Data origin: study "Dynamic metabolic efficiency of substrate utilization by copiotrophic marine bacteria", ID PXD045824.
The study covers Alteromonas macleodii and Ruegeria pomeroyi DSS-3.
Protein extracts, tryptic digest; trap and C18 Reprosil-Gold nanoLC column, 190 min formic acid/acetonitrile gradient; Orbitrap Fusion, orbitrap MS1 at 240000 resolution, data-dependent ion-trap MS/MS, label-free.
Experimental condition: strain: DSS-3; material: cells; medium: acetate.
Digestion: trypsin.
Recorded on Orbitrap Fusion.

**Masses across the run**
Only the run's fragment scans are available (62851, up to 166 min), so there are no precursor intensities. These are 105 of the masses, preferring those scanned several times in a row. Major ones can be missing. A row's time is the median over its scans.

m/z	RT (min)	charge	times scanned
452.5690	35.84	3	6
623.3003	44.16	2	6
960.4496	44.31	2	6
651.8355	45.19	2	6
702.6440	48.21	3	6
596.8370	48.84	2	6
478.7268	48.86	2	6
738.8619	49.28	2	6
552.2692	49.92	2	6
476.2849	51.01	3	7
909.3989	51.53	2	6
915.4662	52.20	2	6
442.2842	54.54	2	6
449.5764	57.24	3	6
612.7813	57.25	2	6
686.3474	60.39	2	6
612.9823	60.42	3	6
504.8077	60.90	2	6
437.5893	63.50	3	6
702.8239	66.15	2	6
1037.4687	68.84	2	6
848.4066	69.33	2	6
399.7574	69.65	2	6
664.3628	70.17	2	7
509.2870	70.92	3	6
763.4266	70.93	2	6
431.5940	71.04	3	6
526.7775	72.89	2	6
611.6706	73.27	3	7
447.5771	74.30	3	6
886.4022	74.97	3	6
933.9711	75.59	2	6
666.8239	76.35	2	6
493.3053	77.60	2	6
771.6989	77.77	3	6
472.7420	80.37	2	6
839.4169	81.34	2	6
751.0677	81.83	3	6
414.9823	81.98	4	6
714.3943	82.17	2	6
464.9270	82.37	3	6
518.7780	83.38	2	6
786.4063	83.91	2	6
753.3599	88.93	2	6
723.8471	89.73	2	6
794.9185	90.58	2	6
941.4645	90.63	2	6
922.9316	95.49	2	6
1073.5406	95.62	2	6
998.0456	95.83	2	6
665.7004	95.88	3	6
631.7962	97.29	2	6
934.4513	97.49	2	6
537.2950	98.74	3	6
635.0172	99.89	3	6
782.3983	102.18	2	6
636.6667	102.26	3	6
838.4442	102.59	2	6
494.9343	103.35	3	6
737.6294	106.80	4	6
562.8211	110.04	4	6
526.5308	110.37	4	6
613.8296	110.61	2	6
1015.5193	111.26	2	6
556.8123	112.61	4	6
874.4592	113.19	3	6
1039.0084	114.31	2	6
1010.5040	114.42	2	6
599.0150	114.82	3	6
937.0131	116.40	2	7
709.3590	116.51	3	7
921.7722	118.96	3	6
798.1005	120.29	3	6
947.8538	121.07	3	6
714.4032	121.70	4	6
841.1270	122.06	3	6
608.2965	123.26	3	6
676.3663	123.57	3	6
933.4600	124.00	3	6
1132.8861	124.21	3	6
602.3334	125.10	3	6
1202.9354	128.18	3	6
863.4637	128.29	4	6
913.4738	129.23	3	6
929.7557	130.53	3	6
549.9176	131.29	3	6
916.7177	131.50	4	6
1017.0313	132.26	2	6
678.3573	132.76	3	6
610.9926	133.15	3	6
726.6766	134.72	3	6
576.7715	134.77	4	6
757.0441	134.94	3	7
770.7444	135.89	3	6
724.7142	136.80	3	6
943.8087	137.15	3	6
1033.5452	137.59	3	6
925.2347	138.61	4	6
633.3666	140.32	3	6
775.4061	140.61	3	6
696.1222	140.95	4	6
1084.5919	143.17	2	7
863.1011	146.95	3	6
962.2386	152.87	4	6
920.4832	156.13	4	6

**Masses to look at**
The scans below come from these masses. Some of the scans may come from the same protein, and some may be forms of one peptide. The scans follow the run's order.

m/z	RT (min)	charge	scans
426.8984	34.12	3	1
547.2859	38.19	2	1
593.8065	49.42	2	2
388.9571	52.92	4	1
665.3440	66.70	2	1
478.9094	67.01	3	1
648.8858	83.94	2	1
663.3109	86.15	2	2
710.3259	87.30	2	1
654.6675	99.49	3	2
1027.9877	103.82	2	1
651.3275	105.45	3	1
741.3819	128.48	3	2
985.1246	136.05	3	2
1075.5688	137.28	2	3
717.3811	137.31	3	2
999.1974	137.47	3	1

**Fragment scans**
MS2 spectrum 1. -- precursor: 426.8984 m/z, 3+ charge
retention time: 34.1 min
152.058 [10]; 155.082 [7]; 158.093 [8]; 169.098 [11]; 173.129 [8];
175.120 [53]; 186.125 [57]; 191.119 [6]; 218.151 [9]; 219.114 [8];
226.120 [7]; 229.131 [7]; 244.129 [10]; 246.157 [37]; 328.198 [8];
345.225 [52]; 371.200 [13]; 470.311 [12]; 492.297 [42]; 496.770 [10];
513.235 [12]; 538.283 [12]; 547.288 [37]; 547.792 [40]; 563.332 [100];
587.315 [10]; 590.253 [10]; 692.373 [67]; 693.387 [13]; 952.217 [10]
Top candidate: GKTGDKEAFVAR (high, 99%)
Source protein: Uncharacterized protein (SPO3321, Q5LN91)
Peak labels: {"563.332": "y5", "692.373": "y6", "186.125": "b2", "175.120": "y1", "345.225": "y3", "492.297": "y4", "547.792": "y10++ M+1", "547.288": "y10++", "246.157": "y2", "538.283": "y10-H2O++", "169.098": "b2-NH3", "496.770": "y9++", "244.129": "internal DK", "587.315": "b6", "328.198": "y3-NH3", "219.114": "internal AF", "158.093": "y1-NH3", "229.131": "y2-NH3", "191.119": "internal AF-CO"}

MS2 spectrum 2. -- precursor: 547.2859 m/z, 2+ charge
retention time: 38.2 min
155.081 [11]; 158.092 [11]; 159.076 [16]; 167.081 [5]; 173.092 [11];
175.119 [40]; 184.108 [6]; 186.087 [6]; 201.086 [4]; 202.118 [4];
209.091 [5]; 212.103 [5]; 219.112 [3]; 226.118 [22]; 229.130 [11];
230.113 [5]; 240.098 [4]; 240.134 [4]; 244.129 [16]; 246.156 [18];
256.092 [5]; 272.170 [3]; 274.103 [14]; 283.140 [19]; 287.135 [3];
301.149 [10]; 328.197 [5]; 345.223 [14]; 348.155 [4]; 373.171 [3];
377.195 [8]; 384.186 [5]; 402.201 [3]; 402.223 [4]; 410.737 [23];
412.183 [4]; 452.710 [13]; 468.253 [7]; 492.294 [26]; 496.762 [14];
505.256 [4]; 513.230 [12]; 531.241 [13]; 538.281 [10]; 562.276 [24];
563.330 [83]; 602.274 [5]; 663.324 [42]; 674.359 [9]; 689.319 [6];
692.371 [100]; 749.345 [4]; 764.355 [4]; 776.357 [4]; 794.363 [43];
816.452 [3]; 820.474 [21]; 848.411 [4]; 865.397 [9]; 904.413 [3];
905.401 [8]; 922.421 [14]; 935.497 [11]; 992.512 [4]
Relative to scan 1, this peptide measures about 185.12 Da lighter. The peaks in common include that scan's y1, y2, y3, y4, y5, y6 and y9++. Moved by the same mass: that scan's b6 to 402.201 (b4 here).
Top candidate: TGDKEAFVAR (high, 99%)
Source protein: Uncharacterized protein (SPO3321, Q5LN91)
Peak labels: {"692.371": "y6", "563.330": "y5", "175.119": "y1", "492.294": "y4", "410.737": "y7++", "820.474": "y7", "246.156": "y2", "244.129": "internal DK", "159.076": "b2", "345.223": "y3", "274.103": "b3", "496.762": "y9++", "531.241": "b5", "513.230": "b5-H2O", "229.130": "y2-NH3", "935.497": "y8", "158.092": "y1-NH3", "538.281": "parent-H2O++", "674.359": "y6-H2O", "468.253": "y8++", "602.274": "b6", "328.197": "y3-NH3", "256.092": "b3-H2O", "384.186": "b4-H2O", "201.086": "internal EA", "992.512": "y9", "848.411": "b8", "348.155": "internal EAF", "402.223": "y7-NH3++", "749.345": "b7", "402.201": "b4", "373.171": "internal DKE", "219.112": "internal AF"}
Probable co-eluting peptide: ATQMTGQMAR/2 at m/z 547.76, with b2 173.092, b3 301.149, y3 377.195, y4 505.256, y5 562.276, y6 663.324, y7 794.363, y8 922.421

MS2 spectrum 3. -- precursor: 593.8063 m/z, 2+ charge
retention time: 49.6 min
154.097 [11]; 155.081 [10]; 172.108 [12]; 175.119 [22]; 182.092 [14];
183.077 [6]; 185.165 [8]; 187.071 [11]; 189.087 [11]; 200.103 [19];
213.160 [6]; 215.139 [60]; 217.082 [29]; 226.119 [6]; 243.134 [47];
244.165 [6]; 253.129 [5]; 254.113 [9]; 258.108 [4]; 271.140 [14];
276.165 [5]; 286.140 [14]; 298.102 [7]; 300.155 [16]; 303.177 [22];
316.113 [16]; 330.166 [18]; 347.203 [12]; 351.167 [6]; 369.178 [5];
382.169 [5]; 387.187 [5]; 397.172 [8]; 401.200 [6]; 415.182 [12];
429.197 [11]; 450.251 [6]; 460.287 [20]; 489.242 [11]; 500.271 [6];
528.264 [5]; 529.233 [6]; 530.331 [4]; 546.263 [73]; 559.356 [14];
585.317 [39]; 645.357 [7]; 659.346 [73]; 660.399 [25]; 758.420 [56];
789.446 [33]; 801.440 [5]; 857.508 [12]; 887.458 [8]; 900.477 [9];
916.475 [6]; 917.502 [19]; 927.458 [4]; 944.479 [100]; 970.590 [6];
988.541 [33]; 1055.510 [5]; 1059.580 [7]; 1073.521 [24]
Top candidate: IEGEVIGGEQR (high, 99%)
Source protein: Riboflavin biosynthesis protein (ribF, Q5LNP9)
Peak labels: {"944.479": "y9", "546.263": "y5", "659.346": "y6", "215.139": "a2", "758.420": "y7", "243.134": "b2", "1073.521": "y10", "303.177": "y2", "175.119": "y1", "300.155": "b3", "316.113": "internal EGE", "286.140": "internal GEV", "415.182": "internal EGEV", "429.197": "b4", "187.071": "internal EG", "489.242": "y4", "185.165": "internal VI-CO", "887.458": "y8", "298.102": "internal EGE-H2O", "213.160": "internal VI", "529.233": "y5-NH3", "401.200": "a4", "500.271": "a5", "528.264": "b5", "1055.510": "y10-H2O", "258.108": "internal EQ", "927.458": "y9-NH3"}
Probable co-eluting peptide: QAAQETVLATR/2 at m/z 594.32, with b2 200.103, b3 271.140, y2 276.165, y3 347.203, y4 460.287, y5 559.356, y6 660.399, y7 789.446, y8 917.502, y9 988.541, y10 1059.580

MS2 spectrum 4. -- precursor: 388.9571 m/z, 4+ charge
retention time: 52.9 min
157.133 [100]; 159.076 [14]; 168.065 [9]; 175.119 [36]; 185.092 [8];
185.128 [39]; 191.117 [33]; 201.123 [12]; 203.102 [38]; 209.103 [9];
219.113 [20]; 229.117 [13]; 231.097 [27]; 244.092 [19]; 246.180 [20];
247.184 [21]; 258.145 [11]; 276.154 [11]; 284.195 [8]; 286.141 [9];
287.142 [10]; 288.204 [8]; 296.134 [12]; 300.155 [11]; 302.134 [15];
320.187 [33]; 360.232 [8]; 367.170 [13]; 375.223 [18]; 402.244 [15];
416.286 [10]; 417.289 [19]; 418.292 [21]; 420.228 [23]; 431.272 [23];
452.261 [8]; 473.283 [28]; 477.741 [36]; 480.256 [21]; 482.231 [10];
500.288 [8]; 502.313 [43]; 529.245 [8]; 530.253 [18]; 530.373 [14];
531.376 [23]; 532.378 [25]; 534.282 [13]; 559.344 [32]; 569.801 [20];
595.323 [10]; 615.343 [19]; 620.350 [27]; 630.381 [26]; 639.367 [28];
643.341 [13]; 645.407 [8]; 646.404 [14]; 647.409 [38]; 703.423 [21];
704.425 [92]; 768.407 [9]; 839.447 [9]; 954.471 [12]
Top candidate: AITEALDAEHAAGKR (high, 99%)
Source protein: 3-oxo-tetronate kinase (SPO2561, Q5LQD1)
Peak labels: {"157.133": "a2", "502.313": "y5", "185.128": "b2", "477.741": "y9++", "175.119": "y1", "320.187": "y6++", "639.367": "y6", "420.228": "y8++", "431.272": "y4", "569.801": "y11++", "302.134": "internal TEA", "534.282": "y10++", "954.471": "y9", "300.155": "internal ALD", "768.407": "y7", "839.447": "y8", "360.232": "y3"}

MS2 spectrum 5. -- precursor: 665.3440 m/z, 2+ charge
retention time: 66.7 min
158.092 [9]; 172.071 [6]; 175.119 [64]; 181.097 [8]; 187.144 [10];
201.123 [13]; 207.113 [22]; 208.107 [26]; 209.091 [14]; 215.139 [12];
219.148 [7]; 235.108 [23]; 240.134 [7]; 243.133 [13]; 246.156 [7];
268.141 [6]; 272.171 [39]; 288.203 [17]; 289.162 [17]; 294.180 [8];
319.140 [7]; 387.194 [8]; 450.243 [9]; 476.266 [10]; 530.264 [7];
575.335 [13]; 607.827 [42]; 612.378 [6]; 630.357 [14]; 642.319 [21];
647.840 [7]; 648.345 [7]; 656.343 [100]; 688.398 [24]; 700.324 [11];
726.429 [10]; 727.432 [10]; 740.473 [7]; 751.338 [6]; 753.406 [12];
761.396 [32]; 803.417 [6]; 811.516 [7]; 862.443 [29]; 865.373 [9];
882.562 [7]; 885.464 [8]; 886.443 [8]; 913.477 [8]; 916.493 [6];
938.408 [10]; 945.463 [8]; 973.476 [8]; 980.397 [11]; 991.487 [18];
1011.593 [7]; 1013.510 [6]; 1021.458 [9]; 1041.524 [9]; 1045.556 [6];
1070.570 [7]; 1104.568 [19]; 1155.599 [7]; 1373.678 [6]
Top candidate: QPIETGEVMVAR (fairly high, 90%)
Peak labels: {"656.343": "parent-H2O++", "175.119": "y1", "761.396": "y7", "862.443": "y8", "208.107": "b2-H2O", "1104.568": "y10", "991.487": "y9", "209.091": "b2-NH3", "575.335": "y5", "476.266": "y4", "158.092": "y1-NH3", "973.476": "y9-H2O", "246.156": "y2"}
Probable co-eluting peptide: DLRAEDVIENR/2 at m/z 665.34, with y2 289.162, y5 630.357, b6 700.324, y8 945.463, b9 1041.524

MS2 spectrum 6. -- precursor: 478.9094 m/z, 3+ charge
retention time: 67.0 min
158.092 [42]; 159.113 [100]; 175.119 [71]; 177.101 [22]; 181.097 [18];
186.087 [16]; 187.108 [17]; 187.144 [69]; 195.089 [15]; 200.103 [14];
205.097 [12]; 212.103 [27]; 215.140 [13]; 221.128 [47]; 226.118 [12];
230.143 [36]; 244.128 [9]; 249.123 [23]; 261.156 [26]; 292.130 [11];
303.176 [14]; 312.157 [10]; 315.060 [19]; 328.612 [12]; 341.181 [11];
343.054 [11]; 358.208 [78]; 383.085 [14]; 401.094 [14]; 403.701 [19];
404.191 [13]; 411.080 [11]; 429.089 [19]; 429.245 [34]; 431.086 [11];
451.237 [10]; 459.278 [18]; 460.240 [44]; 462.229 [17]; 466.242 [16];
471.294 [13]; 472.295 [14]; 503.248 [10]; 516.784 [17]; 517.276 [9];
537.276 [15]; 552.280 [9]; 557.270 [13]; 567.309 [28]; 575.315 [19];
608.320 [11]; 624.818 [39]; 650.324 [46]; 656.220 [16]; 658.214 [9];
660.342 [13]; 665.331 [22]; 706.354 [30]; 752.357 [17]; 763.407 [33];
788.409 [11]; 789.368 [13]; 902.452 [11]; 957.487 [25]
Top candidate: SVYQGHLFVNDR (fairly high, 95%)
Source protein: 3-oxo-tetronate kinase (SPO2561, Q5LQD1)
Peak labels: {"159.113": "a2", "175.119": "y1", "650.324": "y5", "158.092": "y1-NH3", "763.407": "y6", "957.487": "y8", "665.331": "y11-H2O++", "187.108": "b2", "404.191": "y3"}

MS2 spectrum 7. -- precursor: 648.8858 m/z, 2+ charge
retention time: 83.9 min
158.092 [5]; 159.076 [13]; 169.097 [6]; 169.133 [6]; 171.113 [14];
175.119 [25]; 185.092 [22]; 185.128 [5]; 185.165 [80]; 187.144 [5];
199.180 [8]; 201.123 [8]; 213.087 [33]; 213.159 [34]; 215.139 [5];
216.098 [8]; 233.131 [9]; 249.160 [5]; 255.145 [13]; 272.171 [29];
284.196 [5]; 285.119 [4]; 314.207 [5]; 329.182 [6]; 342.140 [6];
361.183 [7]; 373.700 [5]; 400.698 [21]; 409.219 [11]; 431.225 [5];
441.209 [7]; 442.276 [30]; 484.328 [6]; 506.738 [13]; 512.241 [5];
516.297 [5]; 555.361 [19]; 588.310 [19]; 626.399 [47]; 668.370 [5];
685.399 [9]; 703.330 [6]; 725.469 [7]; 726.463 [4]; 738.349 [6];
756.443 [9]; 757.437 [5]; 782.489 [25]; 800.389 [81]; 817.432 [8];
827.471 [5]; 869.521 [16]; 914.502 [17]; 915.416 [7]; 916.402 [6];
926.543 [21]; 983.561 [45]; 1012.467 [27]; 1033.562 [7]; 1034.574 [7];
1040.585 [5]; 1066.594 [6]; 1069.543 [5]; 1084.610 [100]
Top candidate: LVTGGSGVALGLPR (high, 99%)
Source protein: 3-oxo-tetronate kinase (SPO2561, Q5LQD1)
Peak labels: {"1084.610": "y12", "185.165": "a2", "626.399": "y6", "983.561": "y11", "213.159": "b2", "442.276": "y4", "272.171": "y2", "782.489": "y8", "175.119": "y1", "926.543": "y10", "555.361": "y5", "869.521": "y9", "171.113": "internal VA", "159.076": "internal TG", "255.145": "y2-NH3", "201.123": "internal VT", "216.098": "internal TGG", "725.469": "y7", "1066.594": "y12-H2O", "284.196": "internal VAL", "314.207": "b3", "185.128": "internal AL", "158.092": "y1-NH3"}

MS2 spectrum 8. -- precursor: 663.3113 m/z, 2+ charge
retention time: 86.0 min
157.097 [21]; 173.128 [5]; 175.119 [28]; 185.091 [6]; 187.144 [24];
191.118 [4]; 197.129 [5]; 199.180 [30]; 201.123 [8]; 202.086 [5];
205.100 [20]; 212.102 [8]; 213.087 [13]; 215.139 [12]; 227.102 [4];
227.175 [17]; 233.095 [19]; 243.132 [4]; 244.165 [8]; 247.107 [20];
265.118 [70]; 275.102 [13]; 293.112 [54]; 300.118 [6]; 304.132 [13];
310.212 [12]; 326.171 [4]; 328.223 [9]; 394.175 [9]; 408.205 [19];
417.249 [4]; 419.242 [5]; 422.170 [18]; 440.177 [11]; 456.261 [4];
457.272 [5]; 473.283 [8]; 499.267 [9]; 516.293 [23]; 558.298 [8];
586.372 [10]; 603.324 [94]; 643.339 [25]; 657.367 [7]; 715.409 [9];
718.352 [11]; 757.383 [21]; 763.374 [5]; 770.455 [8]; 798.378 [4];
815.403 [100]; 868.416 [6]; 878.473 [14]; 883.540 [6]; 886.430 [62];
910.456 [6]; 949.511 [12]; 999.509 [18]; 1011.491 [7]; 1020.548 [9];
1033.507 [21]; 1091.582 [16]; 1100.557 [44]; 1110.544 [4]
Top candidate: EYFAPDSPPFR (high, 99%)
Source protein: Riboflavin biosynthesis protein (ribF, Q5LNP9)
Peak labels: {"815.403": "y7", "603.324": "y5", "265.118": "a2", "293.112": "b2", "175.119": "y1", "516.293": "y4", "157.097": "internal SP-CO", "1033.507": "y9", "408.205": "y7++", "422.170": "b3-H2O", "213.087": "internal PD", "275.102": "b2-H2O", "718.352": "y6", "440.177": "b3", "499.267": "y4-NH3", "185.091": "internal SP", "300.118": "internal PDS", "419.242": "y3", "798.378": "y7-NH3"}
Probable co-eluting peptide: LLTIENPELER/2 at m/z 663.87, with b2 227.175, b3 328.223, y5 643.339, y6 757.383, y7 886.430, y8 999.509, y9 1100.557

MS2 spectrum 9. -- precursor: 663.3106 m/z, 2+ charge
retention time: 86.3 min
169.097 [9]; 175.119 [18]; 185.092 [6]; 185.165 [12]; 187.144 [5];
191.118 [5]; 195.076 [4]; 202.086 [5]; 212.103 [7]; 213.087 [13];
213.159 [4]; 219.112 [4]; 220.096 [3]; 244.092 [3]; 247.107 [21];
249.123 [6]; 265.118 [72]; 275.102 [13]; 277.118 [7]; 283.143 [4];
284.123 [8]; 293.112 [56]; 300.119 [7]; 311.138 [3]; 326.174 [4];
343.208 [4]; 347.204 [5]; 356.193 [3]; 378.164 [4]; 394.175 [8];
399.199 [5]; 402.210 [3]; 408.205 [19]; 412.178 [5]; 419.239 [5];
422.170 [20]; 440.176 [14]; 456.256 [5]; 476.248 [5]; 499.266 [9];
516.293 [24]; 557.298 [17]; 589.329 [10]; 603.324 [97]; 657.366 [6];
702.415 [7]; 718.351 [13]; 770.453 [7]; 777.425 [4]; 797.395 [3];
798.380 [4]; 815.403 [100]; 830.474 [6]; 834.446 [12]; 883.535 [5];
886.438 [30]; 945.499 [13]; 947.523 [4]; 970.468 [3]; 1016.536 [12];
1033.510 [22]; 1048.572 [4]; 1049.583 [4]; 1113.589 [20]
The same precursor as scan 8 and at about the same time. Shared peaks include that scan's y1, y3, y4, y5, y6, y7, y7++ and y9.
Top candidate: EYFAPDSPPFR (high, 99%)
Source protein: Riboflavin biosynthesis protein (ribF, Q5LNP9)
Peak labels: {"815.403": "y7", "603.324": "y5", "265.118": "a2", "293.112": "b2", "886.438": "y8", "516.293": "y4", "1033.510": "y9", "422.170": "b3-H2O", "408.205": "y7++", "175.119": "y1", "213.087": "internal PD", "718.351": "y6", "275.102": "b2-H2O", "499.266": "y4-NH3", "169.097": "internal AP", "284.123": "internal APD", "300.119": "internal PDS", "185.092": "internal SP", "419.239": "y3", "191.118": "internal FA-CO", "399.199": "y7-H2O++", "283.143": "internal YF-CO", "219.112": "internal FA", "798.380": "y7-NH3", "402.210": "y3-NH3", "311.138": "internal YF", "797.395": "y7-H2O"}
Probable co-eluting peptide: IVPADQLLETAR/2 at m/z 663.37, with b2 213.159, y3 347.204, y4 476.248, y5 589.329, y6 702.415, y7 830.474, y8 945.499, y9 1016.536, y10 1113.589

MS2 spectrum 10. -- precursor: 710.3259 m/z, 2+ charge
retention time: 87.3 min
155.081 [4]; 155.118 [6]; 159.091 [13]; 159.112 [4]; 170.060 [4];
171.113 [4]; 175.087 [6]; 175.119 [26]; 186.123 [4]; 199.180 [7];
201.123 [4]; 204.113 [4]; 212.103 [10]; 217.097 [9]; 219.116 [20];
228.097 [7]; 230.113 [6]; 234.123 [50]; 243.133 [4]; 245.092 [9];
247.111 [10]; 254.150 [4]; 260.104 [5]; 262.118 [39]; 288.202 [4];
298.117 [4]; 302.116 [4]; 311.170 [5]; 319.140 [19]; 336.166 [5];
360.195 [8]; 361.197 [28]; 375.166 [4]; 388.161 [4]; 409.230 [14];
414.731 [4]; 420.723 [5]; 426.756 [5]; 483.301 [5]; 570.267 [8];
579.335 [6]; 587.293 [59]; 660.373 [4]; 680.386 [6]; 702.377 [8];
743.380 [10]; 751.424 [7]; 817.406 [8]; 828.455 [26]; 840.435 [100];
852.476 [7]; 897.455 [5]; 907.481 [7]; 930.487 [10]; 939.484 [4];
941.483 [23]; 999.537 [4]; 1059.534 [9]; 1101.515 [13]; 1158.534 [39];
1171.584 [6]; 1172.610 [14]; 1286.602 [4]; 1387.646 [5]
Top candidate: NFGC[Carbamidomethyl]TPGVPEWR (high, 99%)
Source protein: 3-oxo-tetronate kinase (SPO2561, Q5LQD1)
Peak labels: {"840.435": "y7", "587.293": "y4", "234.123": "a2", "262.118": "b2", "1158.534": "y10", "361.197": "y2", "175.119": "y1", "941.483": "y8", "319.140": "b3", "159.091": "Imm-W", "1101.515": "y9", "743.380": "y6", "245.092": "b2-NH3", "570.267": "y4-NH3", "420.723": "y7++", "302.116": "b3-NH3", "155.081": "internal PG", "254.150": "internal PGV"}
Probable co-eluting peptide: AASVATGLATDGDFTATGLPHR/3 at m/z 710.36, with b3 230.113, y3 409.230, y5 579.335, y6 680.386, y7 751.424, y9 999.537, y11 1171.584, y12 1286.602

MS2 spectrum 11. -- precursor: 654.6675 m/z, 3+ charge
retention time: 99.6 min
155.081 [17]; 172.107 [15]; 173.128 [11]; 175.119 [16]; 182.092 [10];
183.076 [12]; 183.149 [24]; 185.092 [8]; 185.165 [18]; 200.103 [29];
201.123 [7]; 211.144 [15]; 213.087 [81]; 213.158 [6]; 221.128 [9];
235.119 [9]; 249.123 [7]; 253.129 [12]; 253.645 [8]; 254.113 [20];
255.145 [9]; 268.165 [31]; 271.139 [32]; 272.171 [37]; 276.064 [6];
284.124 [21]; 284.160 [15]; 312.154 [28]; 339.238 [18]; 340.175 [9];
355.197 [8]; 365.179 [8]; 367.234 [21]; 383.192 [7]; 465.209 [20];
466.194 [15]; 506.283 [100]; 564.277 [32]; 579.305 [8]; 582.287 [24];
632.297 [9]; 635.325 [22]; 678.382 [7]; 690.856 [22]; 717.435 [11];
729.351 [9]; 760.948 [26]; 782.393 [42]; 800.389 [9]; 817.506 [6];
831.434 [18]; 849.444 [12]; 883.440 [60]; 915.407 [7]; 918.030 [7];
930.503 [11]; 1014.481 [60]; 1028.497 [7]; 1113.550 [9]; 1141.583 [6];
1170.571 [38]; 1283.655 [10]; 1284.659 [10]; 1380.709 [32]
Top candidate: QAAPDVPLGVMTFEPHPR (high, 99%)
Source protein: Riboflavin biosynthesis protein (ribF, Q5LNP9)
Peak labels: {"506.283": "y4", "213.087": "internal PD", "1014.481": "y8", "883.440": "y7", "782.393": "y6", "1170.571": "y10", "272.171": "y2", "564.277": "b6-H2O", "1380.709": "y12", "271.139": "b3", "268.165": "internal PLG", "200.103": "b2", "312.154": "internal PDV", "582.287": "b6", "183.149": "internal PL-CO", "690.856": "y12++", "635.325": "y5", "284.124": "internal APD", "367.234": "internal VPLG", "254.113": "b3-NH3", "465.209": "b5-H2O", "831.434": "b9-H2O", "175.119": "y1", "172.107": "a2", "211.144": "internal PL", "466.194": "b5-NH3", "849.444": "b9", "183.076": "b2-NH3", "253.129": "b3-H2O", "930.503": "b10-H2O", "1284.659": "y11 M+1", "1283.655": "y11", "182.092": "b2-H2O", "221.128": "internal TF-CO", "235.119": "internal PH", "255.145": "y2-NH3", "1113.550": "y9", "185.092": "internal PD-CO", "253.645": "y4++", "383.192": "internal APDV", "249.123": "internal TF"}

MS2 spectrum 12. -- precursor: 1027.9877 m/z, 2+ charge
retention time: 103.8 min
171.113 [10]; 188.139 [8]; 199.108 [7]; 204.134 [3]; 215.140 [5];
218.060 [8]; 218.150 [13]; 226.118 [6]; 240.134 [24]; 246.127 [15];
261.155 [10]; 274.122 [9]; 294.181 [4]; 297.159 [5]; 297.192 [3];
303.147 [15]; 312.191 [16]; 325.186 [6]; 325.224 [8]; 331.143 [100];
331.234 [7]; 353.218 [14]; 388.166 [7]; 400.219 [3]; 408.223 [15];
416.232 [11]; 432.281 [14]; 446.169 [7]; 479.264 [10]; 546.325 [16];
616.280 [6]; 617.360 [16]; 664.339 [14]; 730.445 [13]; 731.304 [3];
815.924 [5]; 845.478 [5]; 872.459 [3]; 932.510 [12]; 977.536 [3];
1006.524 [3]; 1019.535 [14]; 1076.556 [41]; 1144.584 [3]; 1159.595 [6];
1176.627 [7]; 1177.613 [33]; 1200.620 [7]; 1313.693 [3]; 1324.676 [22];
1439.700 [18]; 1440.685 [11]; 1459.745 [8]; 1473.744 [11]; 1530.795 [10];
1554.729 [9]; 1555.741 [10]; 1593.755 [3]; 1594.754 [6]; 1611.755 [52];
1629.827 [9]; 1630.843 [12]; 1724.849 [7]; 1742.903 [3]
Top candidate: LGC[Carbamidomethyl]IGDDFTGSSDLANTLAK (high, 99%)
Source protein: 3-oxo-tetronate kinase (SPO2561, Q5LQD1)
Peak labels: {"331.143": "b3", "1611.755": "y16", "1076.556": "y11", "1177.613": "y12", "1324.676": "y13", "1439.700": "y14", "617.360": "y6", "546.325": "y5", "246.127": "internal C[Carbamidomethyl]I-CO", "303.147": "a3", "432.281": "y4", "1019.535": "y10", "218.150": "y2", "730.445": "y7", "932.510": "y9", "1555.741": "y15 M+1", "171.113": "b2", "1554.729": "y15", "274.122": "internal C[Carbamidomethyl]I", "218.060": "internal GC[Carbamidomethyl]", "1724.849": "y17", "446.169": "internal C[Carbamidomethyl]IGD", "331.234": "y3", "388.166": "internal GC[Carbamidomethyl]IG", "1159.595": "y12-H2O", "616.280": "b6", "215.140": "internal TL", "845.478": "y8", "400.219": "internal LANT", "731.304": "b7", "1593.755": "y16-H2O"}

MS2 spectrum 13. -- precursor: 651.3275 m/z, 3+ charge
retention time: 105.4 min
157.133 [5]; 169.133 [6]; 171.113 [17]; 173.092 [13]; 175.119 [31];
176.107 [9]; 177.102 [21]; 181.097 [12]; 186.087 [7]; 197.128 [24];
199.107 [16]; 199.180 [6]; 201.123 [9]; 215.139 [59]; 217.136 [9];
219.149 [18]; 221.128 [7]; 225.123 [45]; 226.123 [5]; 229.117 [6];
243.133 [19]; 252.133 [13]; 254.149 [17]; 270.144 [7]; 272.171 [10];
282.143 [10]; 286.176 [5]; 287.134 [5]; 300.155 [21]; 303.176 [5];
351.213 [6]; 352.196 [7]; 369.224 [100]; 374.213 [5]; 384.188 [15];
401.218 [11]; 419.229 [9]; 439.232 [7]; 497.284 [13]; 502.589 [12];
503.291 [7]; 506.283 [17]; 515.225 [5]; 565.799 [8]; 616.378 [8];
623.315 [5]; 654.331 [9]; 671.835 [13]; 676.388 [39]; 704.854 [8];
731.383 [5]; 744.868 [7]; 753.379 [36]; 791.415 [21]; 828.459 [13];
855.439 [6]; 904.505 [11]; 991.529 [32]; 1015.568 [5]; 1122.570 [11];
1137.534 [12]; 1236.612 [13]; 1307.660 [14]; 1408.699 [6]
Top candidate: ELGFPTANMSIDGLHPPR (high, 99%)
Source protein: Riboflavin biosynthesis protein (ribF, Q5LNP9)
Peak labels: {"369.224": "y3", "215.139": "a2", "225.123": "b2-H2O", "676.388": "y6", "753.379": "y14++", "991.529": "y9", "175.119": "y1", "791.415": "y7", "300.155": "b3", "243.133": "b2", "506.283": "y4", "171.113": "internal LG", "199.107": "internal PT", "384.188": "internal PTAN", "1307.660": "y12", "1236.612": "y11", "173.092": "internal TA", "252.133": "internal PTA-H2O", "181.097": "internal PT-H2O", "1122.570": "y10", "904.505": "y8", "272.171": "y2", "282.143": "b3-H2O", "654.331": "y12++", "201.123": "internal SI", "704.854": "y13++", "744.868": "y14-NH3++", "352.196": "y3-NH3", "270.144": "internal PTA", "186.087": "internal AN", "351.213": "y3-H2O", "1408.699": "y13", "229.117": "internal ID", "515.225": "internal PTANM", "287.134": "internal TAN"}

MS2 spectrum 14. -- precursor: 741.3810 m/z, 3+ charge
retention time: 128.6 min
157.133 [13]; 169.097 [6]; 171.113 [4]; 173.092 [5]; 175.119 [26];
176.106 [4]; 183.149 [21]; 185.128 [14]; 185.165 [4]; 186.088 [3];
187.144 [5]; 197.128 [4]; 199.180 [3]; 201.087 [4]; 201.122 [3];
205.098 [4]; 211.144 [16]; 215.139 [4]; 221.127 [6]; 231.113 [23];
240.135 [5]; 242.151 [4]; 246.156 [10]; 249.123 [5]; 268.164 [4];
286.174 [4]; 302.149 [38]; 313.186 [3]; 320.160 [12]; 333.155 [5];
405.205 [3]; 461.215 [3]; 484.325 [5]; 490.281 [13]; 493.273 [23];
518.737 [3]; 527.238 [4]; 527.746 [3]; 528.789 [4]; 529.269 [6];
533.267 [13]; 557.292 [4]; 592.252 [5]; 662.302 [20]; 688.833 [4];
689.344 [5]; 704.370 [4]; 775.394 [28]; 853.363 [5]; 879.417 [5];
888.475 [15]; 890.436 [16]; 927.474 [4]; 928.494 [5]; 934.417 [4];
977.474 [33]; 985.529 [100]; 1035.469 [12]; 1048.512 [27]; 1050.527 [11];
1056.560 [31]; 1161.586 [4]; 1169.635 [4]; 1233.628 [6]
Top candidate: FGQQMGFGVTIAPLLEQTER (high, 99%)
Source protein: Riboflavin biosynthesis protein (ribF, Q5LNP9)
Peak labels: {"985.529": "y8", "1056.560": "y9", "775.394": "y6", "175.119": "y1", "493.273": "y8++", "183.149": "internal PL-CO", "662.302": "y5", "211.144": "internal PL", "888.475": "y7", "185.128": "internal IA", "533.267": "y4", "157.133": "internal IA-CO", "1035.469": "b10-H2O", "169.097": "internal AP", "853.363": "b8", "592.252": "b5", "187.144": "internal TI-CO", "333.155": "b3", "1169.635": "y10", "215.139": "internal TI", "268.164": "internal TIA-H2O", "934.417": "b9-H2O", "286.174": "internal TIA", "197.128": "internal TI-H2O", "205.098": "b2", "528.789": "y9++", "461.215": "b4", "201.122": "internal VT", "186.088": "internal GQ", "405.205": "y3"}

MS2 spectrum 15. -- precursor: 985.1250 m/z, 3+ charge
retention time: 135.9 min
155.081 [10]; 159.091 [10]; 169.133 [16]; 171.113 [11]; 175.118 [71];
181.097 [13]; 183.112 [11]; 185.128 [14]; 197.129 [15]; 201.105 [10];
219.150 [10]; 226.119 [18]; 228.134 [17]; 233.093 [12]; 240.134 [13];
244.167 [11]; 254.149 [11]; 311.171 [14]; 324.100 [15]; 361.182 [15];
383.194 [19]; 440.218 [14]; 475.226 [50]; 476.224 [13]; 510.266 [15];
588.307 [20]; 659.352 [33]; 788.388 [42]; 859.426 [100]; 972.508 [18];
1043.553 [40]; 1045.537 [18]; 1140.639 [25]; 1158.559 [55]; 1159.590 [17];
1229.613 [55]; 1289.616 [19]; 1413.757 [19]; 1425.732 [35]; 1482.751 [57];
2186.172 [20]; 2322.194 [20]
Top candidate: YC[Carbamidomethyl]STFDSTPQGNIGPVADALAEALNADR (high, 99%)
Source protein: 3-oxo-tetronate kinase (SPO2561, Q5LQD1)
Peak labels: {"859.426": "y8", "175.118": "y1", "1482.751": "y15", "1229.613": "y12", "1158.559": "y11", "475.226": "y4", "788.388": "y7", "1043.553": "y10", "1425.732": "y14", "659.352": "y6", "588.307": "y5", "383.194": "internal PVAD", "972.508": "y9", "226.119": "internal PQ", "228.134": "internal NI", "169.133": "internal PV-CO", "197.129": "internal PV", "361.182": "y3", "324.100": "b2", "510.266": "internal PQGNI", "185.128": "internal AL", "181.097": "y3++", "171.113": "internal IG", "254.149": "internal GPV", "155.081": "internal GP"}

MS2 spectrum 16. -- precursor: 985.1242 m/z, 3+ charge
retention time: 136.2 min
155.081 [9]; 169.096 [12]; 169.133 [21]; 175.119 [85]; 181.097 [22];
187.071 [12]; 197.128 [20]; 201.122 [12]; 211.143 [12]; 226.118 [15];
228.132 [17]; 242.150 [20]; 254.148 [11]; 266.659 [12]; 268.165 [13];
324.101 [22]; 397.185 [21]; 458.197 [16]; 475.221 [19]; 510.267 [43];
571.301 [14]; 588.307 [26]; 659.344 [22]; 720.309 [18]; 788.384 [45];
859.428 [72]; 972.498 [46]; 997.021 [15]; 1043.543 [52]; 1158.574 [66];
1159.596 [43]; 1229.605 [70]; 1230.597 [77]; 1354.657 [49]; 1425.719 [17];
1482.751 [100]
Same precursor as scan 15 and at about the same time. The peaks in common include that scan's y7, y8, y9, y10, y11, y12, y14 and y15.
Top candidate: YC[Carbamidomethyl]STFDSTPQGNIGPVADALAEALNADR (high, 99%)
Source protein: 3-oxo-tetronate kinase (SPO2561, Q5LQD1)
Peak labels: {"1482.751": "y15", "175.119": "y1", "859.428": "y8", "1229.605": "y12", "1158.574": "y11", "1043.543": "y10", "972.498": "y9", "788.384": "y7", "510.267": "internal PQGNI", "588.307": "y5", "181.097": "y3++", "324.101": "b2", "659.344": "y6", "169.133": "internal PV-CO", "197.128": "internal PV", "475.221": "y4", "1425.719": "y14", "228.132": "internal NI", "458.197": "y4-NH3", "226.118": "internal PQ", "268.165": "internal IGP", "187.071": "internal AD", "254.148": "internal GPV", "155.081": "internal GP"}

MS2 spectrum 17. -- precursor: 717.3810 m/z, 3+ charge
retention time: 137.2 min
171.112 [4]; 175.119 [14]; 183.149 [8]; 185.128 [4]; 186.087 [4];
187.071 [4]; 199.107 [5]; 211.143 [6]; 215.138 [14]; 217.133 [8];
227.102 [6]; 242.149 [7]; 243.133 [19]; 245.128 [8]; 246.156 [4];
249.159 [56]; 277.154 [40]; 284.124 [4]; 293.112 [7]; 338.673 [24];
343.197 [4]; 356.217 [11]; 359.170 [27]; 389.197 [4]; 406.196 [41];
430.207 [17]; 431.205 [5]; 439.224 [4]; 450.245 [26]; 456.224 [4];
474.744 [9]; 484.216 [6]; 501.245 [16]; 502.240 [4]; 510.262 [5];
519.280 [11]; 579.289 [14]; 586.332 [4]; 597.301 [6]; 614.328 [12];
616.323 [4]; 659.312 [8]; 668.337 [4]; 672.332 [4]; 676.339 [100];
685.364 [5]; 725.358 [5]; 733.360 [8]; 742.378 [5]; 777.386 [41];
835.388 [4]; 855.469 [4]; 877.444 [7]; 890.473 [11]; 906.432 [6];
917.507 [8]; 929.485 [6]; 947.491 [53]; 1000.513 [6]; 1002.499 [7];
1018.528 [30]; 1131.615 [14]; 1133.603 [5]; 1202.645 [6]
Top candidate: LYELPFNAALAGLTPEGFAR (high, 99%)
Source protein: Riboflavin biosynthesis protein (ribF, Q5LNP9)
Peak labels: {"676.339": "y6", "249.159": "a2", "947.491": "y9", "777.386": "y7", "406.196": "b3", "277.154": "b2", "1018.528": "y10", "359.170": "internal PFN", "450.245": "y4", "338.673": "y6++", "243.133": "internal EL", "430.207": "internal PFNA", "501.245": "internal PFNAA", "175.119": "y1", "579.289": "y5", "1131.615": "y11", "215.138": "internal LT", "614.328": "internal PFNAAL", "890.473": "y8", "519.280": "b4", "245.128": "internal PF", "217.133": "internal PF-CO", "183.149": "internal LP-CO", "659.312": "y6-NH3", "293.112": "internal YE", "1002.499": "b9-NH3", "877.444": "b7", "242.149": "internal LAG", "227.102": "internal PE", "929.485": "y9-H2O", "211.143": "internal LP", "1202.645": "y12", "1000.513": "y10-H2O", "199.107": "internal TP", "685.364": "y14-H2O++", "246.156": "y2", "171.112": "internal GL", "185.128": "internal AL", "389.197": "y7++", "187.071": "internal EG", "343.197": "internal AGLT", "284.124": "internal PEG", "186.087": "internal NA"}

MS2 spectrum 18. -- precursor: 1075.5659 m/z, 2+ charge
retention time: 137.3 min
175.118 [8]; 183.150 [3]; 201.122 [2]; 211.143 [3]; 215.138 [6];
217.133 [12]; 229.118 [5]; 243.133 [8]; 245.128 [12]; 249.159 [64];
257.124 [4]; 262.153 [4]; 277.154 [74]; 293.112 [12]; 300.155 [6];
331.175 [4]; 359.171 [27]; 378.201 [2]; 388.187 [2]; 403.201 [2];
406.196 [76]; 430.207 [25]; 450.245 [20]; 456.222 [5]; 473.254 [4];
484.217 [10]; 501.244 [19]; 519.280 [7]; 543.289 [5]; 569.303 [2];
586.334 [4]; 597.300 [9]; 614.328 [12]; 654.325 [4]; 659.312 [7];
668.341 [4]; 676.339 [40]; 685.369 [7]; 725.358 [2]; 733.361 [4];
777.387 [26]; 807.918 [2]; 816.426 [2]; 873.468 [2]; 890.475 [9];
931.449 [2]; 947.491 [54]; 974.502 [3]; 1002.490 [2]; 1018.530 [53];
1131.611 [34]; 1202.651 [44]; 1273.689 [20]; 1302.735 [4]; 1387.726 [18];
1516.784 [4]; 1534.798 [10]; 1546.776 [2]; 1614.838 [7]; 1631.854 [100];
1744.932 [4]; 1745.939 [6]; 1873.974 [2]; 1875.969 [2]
The same neutral mass as scan 17, in a different charge state and at about the same time. Recurring here: that scan's y4, y6, y7, y8, y9, y10, y11 and y12.
Top candidate: LYELPFNAALAGLTPEGFAR (high, 99%)
Source protein: Riboflavin biosynthesis protein (ribF, Q5LNP9)
Peak labels: {"1631.854": "y16", "406.196": "b3", "277.154": "b2", "249.159": "a2", "947.491": "y9", "1018.530": "y10", "1202.651": "y12", "676.339": "y6", "1131.611": "y11", "359.171": "internal PFN", "777.387": "y7", "430.207": "internal PFNA", "1273.689": "y13", "450.245": "y4", "501.244": "internal PFNAA", "1387.726": "y14", "217.133": "internal PF-CO", "293.112": "internal YE", "245.128": "internal PF", "614.328": "internal PFNAAL", "1534.798": "y15", "890.475": "y8", "175.118": "y1", "243.133": "internal EL", "519.280": "b4", "659.312": "y6-NH3", "685.369": "y14-H2O++", "215.138": "internal LT", "1745.939": "y17 M+1", "1516.784": "y15-H2O", "1744.932": "y17", "257.124": "internal NAA", "211.143": "internal LP", "183.150": "internal LP-CO", "816.426": "y16++", "931.449": "b8-NH3", "807.918": "y16-NH3++", "378.201": "a3", "1002.490": "b9-NH3", "1873.974": "y18", "388.187": "b3-H2O"}

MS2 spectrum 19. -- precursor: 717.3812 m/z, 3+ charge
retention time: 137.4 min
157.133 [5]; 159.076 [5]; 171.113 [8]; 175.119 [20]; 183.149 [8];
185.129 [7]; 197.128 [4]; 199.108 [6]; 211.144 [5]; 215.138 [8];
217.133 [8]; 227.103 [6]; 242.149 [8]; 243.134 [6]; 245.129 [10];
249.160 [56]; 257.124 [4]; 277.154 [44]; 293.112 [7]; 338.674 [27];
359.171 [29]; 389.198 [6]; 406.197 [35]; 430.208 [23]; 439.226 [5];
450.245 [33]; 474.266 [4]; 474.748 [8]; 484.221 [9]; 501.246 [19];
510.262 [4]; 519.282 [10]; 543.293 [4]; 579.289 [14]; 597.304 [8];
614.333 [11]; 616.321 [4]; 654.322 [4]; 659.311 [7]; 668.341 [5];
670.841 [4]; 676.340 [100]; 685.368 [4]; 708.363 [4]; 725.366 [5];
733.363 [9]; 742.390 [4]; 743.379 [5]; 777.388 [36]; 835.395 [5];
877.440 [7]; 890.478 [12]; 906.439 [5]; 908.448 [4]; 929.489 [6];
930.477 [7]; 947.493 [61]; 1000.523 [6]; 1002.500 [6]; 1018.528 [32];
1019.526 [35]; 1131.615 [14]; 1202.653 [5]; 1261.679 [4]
The same precursor as scan 17 and at about the same time. Recurring here: that scan's y6++, y7, y7++, y8, y9, y10, y11 and y12.
Top candidate: LYELPFNAALAGLTPEGFAR (high, 99%)
Source protein: Riboflavin biosynthesis protein (ribF, Q5LNP9)
Peak labels: {"676.340": "y6", "947.493": "y9", "249.160": "a2", "277.154": "b2", "777.388": "y7", "1019.526": "b9", "406.197": "b3", "450.245": "y4", "1018.528": "y10", "359.171": "internal PFN", "338.674": "y6++", "430.208": "internal PFNA", "175.119": "y1", "501.246": "internal PFNAA", "579.289": "y5", "1131.615": "y11", "890.478": "y8", "614.333": "internal PFNAAL", "519.282": "b4", "245.129": "internal PF", "171.113": "internal GL", "215.138": "internal LT", "183.149": "internal LP-CO", "242.149": "internal LAG", "217.133": "internal PF-CO", "185.129": "internal AL", "930.477": "b8-H2O", "659.311": "y6-NH3", "293.112": "internal YE", "877.440": "b7", "929.489": "y9-H2O", "1000.523": "y10-H2O", "1002.500": "b9-NH3", "243.134": "internal EL", "389.198": "y7++", "199.108": "internal TP", "227.103": "internal PE", "1202.653": "y12", "157.133": "internal AL-CO", "211.144": "internal LP", "685.368": "y14-H2O++", "257.124": "internal NAA", "197.128": "internal LT-H2O"}

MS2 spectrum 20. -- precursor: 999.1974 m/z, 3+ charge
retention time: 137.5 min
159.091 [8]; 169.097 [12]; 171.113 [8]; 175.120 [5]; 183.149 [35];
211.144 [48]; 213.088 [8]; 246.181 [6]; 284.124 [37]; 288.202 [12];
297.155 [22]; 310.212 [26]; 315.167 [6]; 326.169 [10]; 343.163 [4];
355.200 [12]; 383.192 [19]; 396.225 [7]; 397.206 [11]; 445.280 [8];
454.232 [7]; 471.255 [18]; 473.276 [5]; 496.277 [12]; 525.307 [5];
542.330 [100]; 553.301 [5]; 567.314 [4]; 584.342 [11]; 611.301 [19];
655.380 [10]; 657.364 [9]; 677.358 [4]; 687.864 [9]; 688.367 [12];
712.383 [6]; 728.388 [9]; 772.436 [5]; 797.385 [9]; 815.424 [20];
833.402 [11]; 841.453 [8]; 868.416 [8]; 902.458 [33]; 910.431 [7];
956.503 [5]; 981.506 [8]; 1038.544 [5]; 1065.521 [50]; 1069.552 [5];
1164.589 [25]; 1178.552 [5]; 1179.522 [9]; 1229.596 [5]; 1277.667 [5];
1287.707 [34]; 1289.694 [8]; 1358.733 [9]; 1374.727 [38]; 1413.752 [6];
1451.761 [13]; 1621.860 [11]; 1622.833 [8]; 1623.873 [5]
Top candidate: VAPADVLDWALKADGVPLVYSSADPAQVK (high, 98%)
Source protein: 3-oxo-tetronate kinase (SPO2561, Q5LQD1)
Peak labels: {"542.330": "y5", "1065.521": "y10", "211.144": "internal PL", "1374.727": "y13", "284.124": "internal PAD", "183.149": "internal PL-CO", "902.458": "y9", "310.212": "internal VPL", "1164.589": "y11", "297.155": "internal PAQ", "815.424": "y8", "383.192": "internal PADV", "611.301": "internal PADVLD", "496.277": "internal PADVL", "688.367": "y13++ M+1", "169.097": "internal AP", "1621.860": "b16", "728.388": "y7", "657.364": "y6", "687.864": "y13++", "159.091": "Imm-W", "445.280": "y4", "171.113": "b2", "213.088": "internal DP", "396.225": "internal PAQV", "454.232": "b5", "315.167": "internal KAD", "246.181": "y2", "553.301": "b6", "525.307": "y5-NH3", "1277.667": "y12", "473.276": "internal PLVY", "1038.544": "b10", "343.163": "internal ADGV"}

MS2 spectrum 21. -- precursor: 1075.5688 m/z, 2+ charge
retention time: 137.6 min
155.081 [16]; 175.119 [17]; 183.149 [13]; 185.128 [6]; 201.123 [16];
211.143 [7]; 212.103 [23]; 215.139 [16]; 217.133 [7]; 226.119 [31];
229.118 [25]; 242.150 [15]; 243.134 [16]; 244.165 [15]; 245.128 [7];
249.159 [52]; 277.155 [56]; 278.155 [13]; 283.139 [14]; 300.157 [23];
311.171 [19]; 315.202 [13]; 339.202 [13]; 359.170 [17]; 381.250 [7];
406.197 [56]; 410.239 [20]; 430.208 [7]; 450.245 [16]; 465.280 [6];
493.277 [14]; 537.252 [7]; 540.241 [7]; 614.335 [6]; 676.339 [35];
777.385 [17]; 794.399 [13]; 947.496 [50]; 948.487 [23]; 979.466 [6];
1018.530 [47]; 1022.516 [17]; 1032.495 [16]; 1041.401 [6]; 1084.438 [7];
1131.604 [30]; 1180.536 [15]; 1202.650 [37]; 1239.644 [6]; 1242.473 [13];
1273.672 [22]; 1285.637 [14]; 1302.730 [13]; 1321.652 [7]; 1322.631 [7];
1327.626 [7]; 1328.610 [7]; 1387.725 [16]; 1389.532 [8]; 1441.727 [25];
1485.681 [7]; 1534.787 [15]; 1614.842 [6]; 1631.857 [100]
Same neutral mass as scan 19, in a different charge state and at about the same time. Recurring here: scan 19's y1, y4, y6, y7, y9, y10, y11 and y12.
Top candidate: LYELPFNAALAGLTPEGFAR (high, 99%)
Source protein: Riboflavin biosynthesis protein (ribF, Q5LNP9)
Peak labels: {"1631.857": "y16", "406.197": "b3", "277.155": "b2", "249.159": "a2", "947.496": "y9", "1018.530": "y10", "1202.650": "y12", "676.339": "y6", "1131.604": "y11", "948.487": "b8", "1273.672": "y13", "777.385": "y7", "175.119": "y1", "359.170": "internal PFN", "215.139": "internal LT", "1387.725": "y14", "243.134": "internal EL", "450.245": "y4", "242.150": "internal LAG", "1534.787": "y15", "183.149": "internal LP-CO", "211.143": "internal LP", "430.208": "internal PFNA", "245.128": "internal PF", "217.133": "internal PF-CO", "1614.842": "y16-NH3", "185.128": "internal AL"}

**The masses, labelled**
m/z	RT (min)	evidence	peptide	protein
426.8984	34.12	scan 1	GKTGDKEAFVAR	Uncharacterized protein (Q5LN91)
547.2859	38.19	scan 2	TGDKEAFVAR	Uncharacterized protein (Q5LN91)
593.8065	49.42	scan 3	IEGEVIGGEQR	ribF
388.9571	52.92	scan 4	AITEALDAEHAAGKR	3-oxo-tetronate kinase (Q5LQD1)
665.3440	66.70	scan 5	QPIETGEVMVAR	-
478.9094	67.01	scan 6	SVYQGHLFVNDR	3-oxo-tetronate kinase (Q5LQD1)
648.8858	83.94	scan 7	LVTGGSGVALGLPR	3-oxo-tetronate kinase (Q5LQD1)
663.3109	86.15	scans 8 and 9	EYFAPDSPPFR	ribF
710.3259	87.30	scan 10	NFGC[Carbamidomethyl]TPGVPEWR	3-oxo-tetronate kinase (Q5LQD1)
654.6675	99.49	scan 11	QAAPDVPLGVMTFEPHPR	ribF
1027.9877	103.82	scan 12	LGC[Carbamidomethyl]IGDDFTGSSDLANTLAK	3-oxo-tetronate kinase (Q5LQD1)
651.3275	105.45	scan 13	ELGFPTANMSIDGLHPPR	ribF
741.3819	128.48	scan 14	FGQQMGFGVTIAPLLEQTER	ribF
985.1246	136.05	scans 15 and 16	YC[Carbamidomethyl]STFDSTPQGNIGPVADALAEALNADR	3-oxo-tetronate kinase (Q5LQD1)
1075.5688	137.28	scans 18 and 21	LYELPFNAALAGLTPEGFAR	ribF
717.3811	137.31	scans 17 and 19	LYELPFNAALAGLTPEGFAR	ribF
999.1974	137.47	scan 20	VAPADVLDWALKADGVPLVYSSADPAQVK	3-oxo-tetronate kinase (Q5LQD1)

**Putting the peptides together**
- Scans 1 and 2: 2 peptides of Uncharacterized protein (SPO3321, Q5LN91). These scans cover residues 42-53 of its 88 residues.
- Scans 3, 8, 9, 11, 13, 14, 17, 18, 19 and 21: 6 peptides of Riboflavin biosynthesis protein (ribF, Q5LNP9). These scans cover residues 40-68, 87-106, 140-159, 188-198 and 201-218 of its 310 residues.
- Scans 4, 6, 7, 10, 12, 15, 16 and 20: 7 peptides of 3-oxo-tetronate kinase (SPO2561, Q5LQD1). These scans cover residues 3-22, 82-109, 122-133, 179-193, 217-242 and 285-313 of its 410 residues.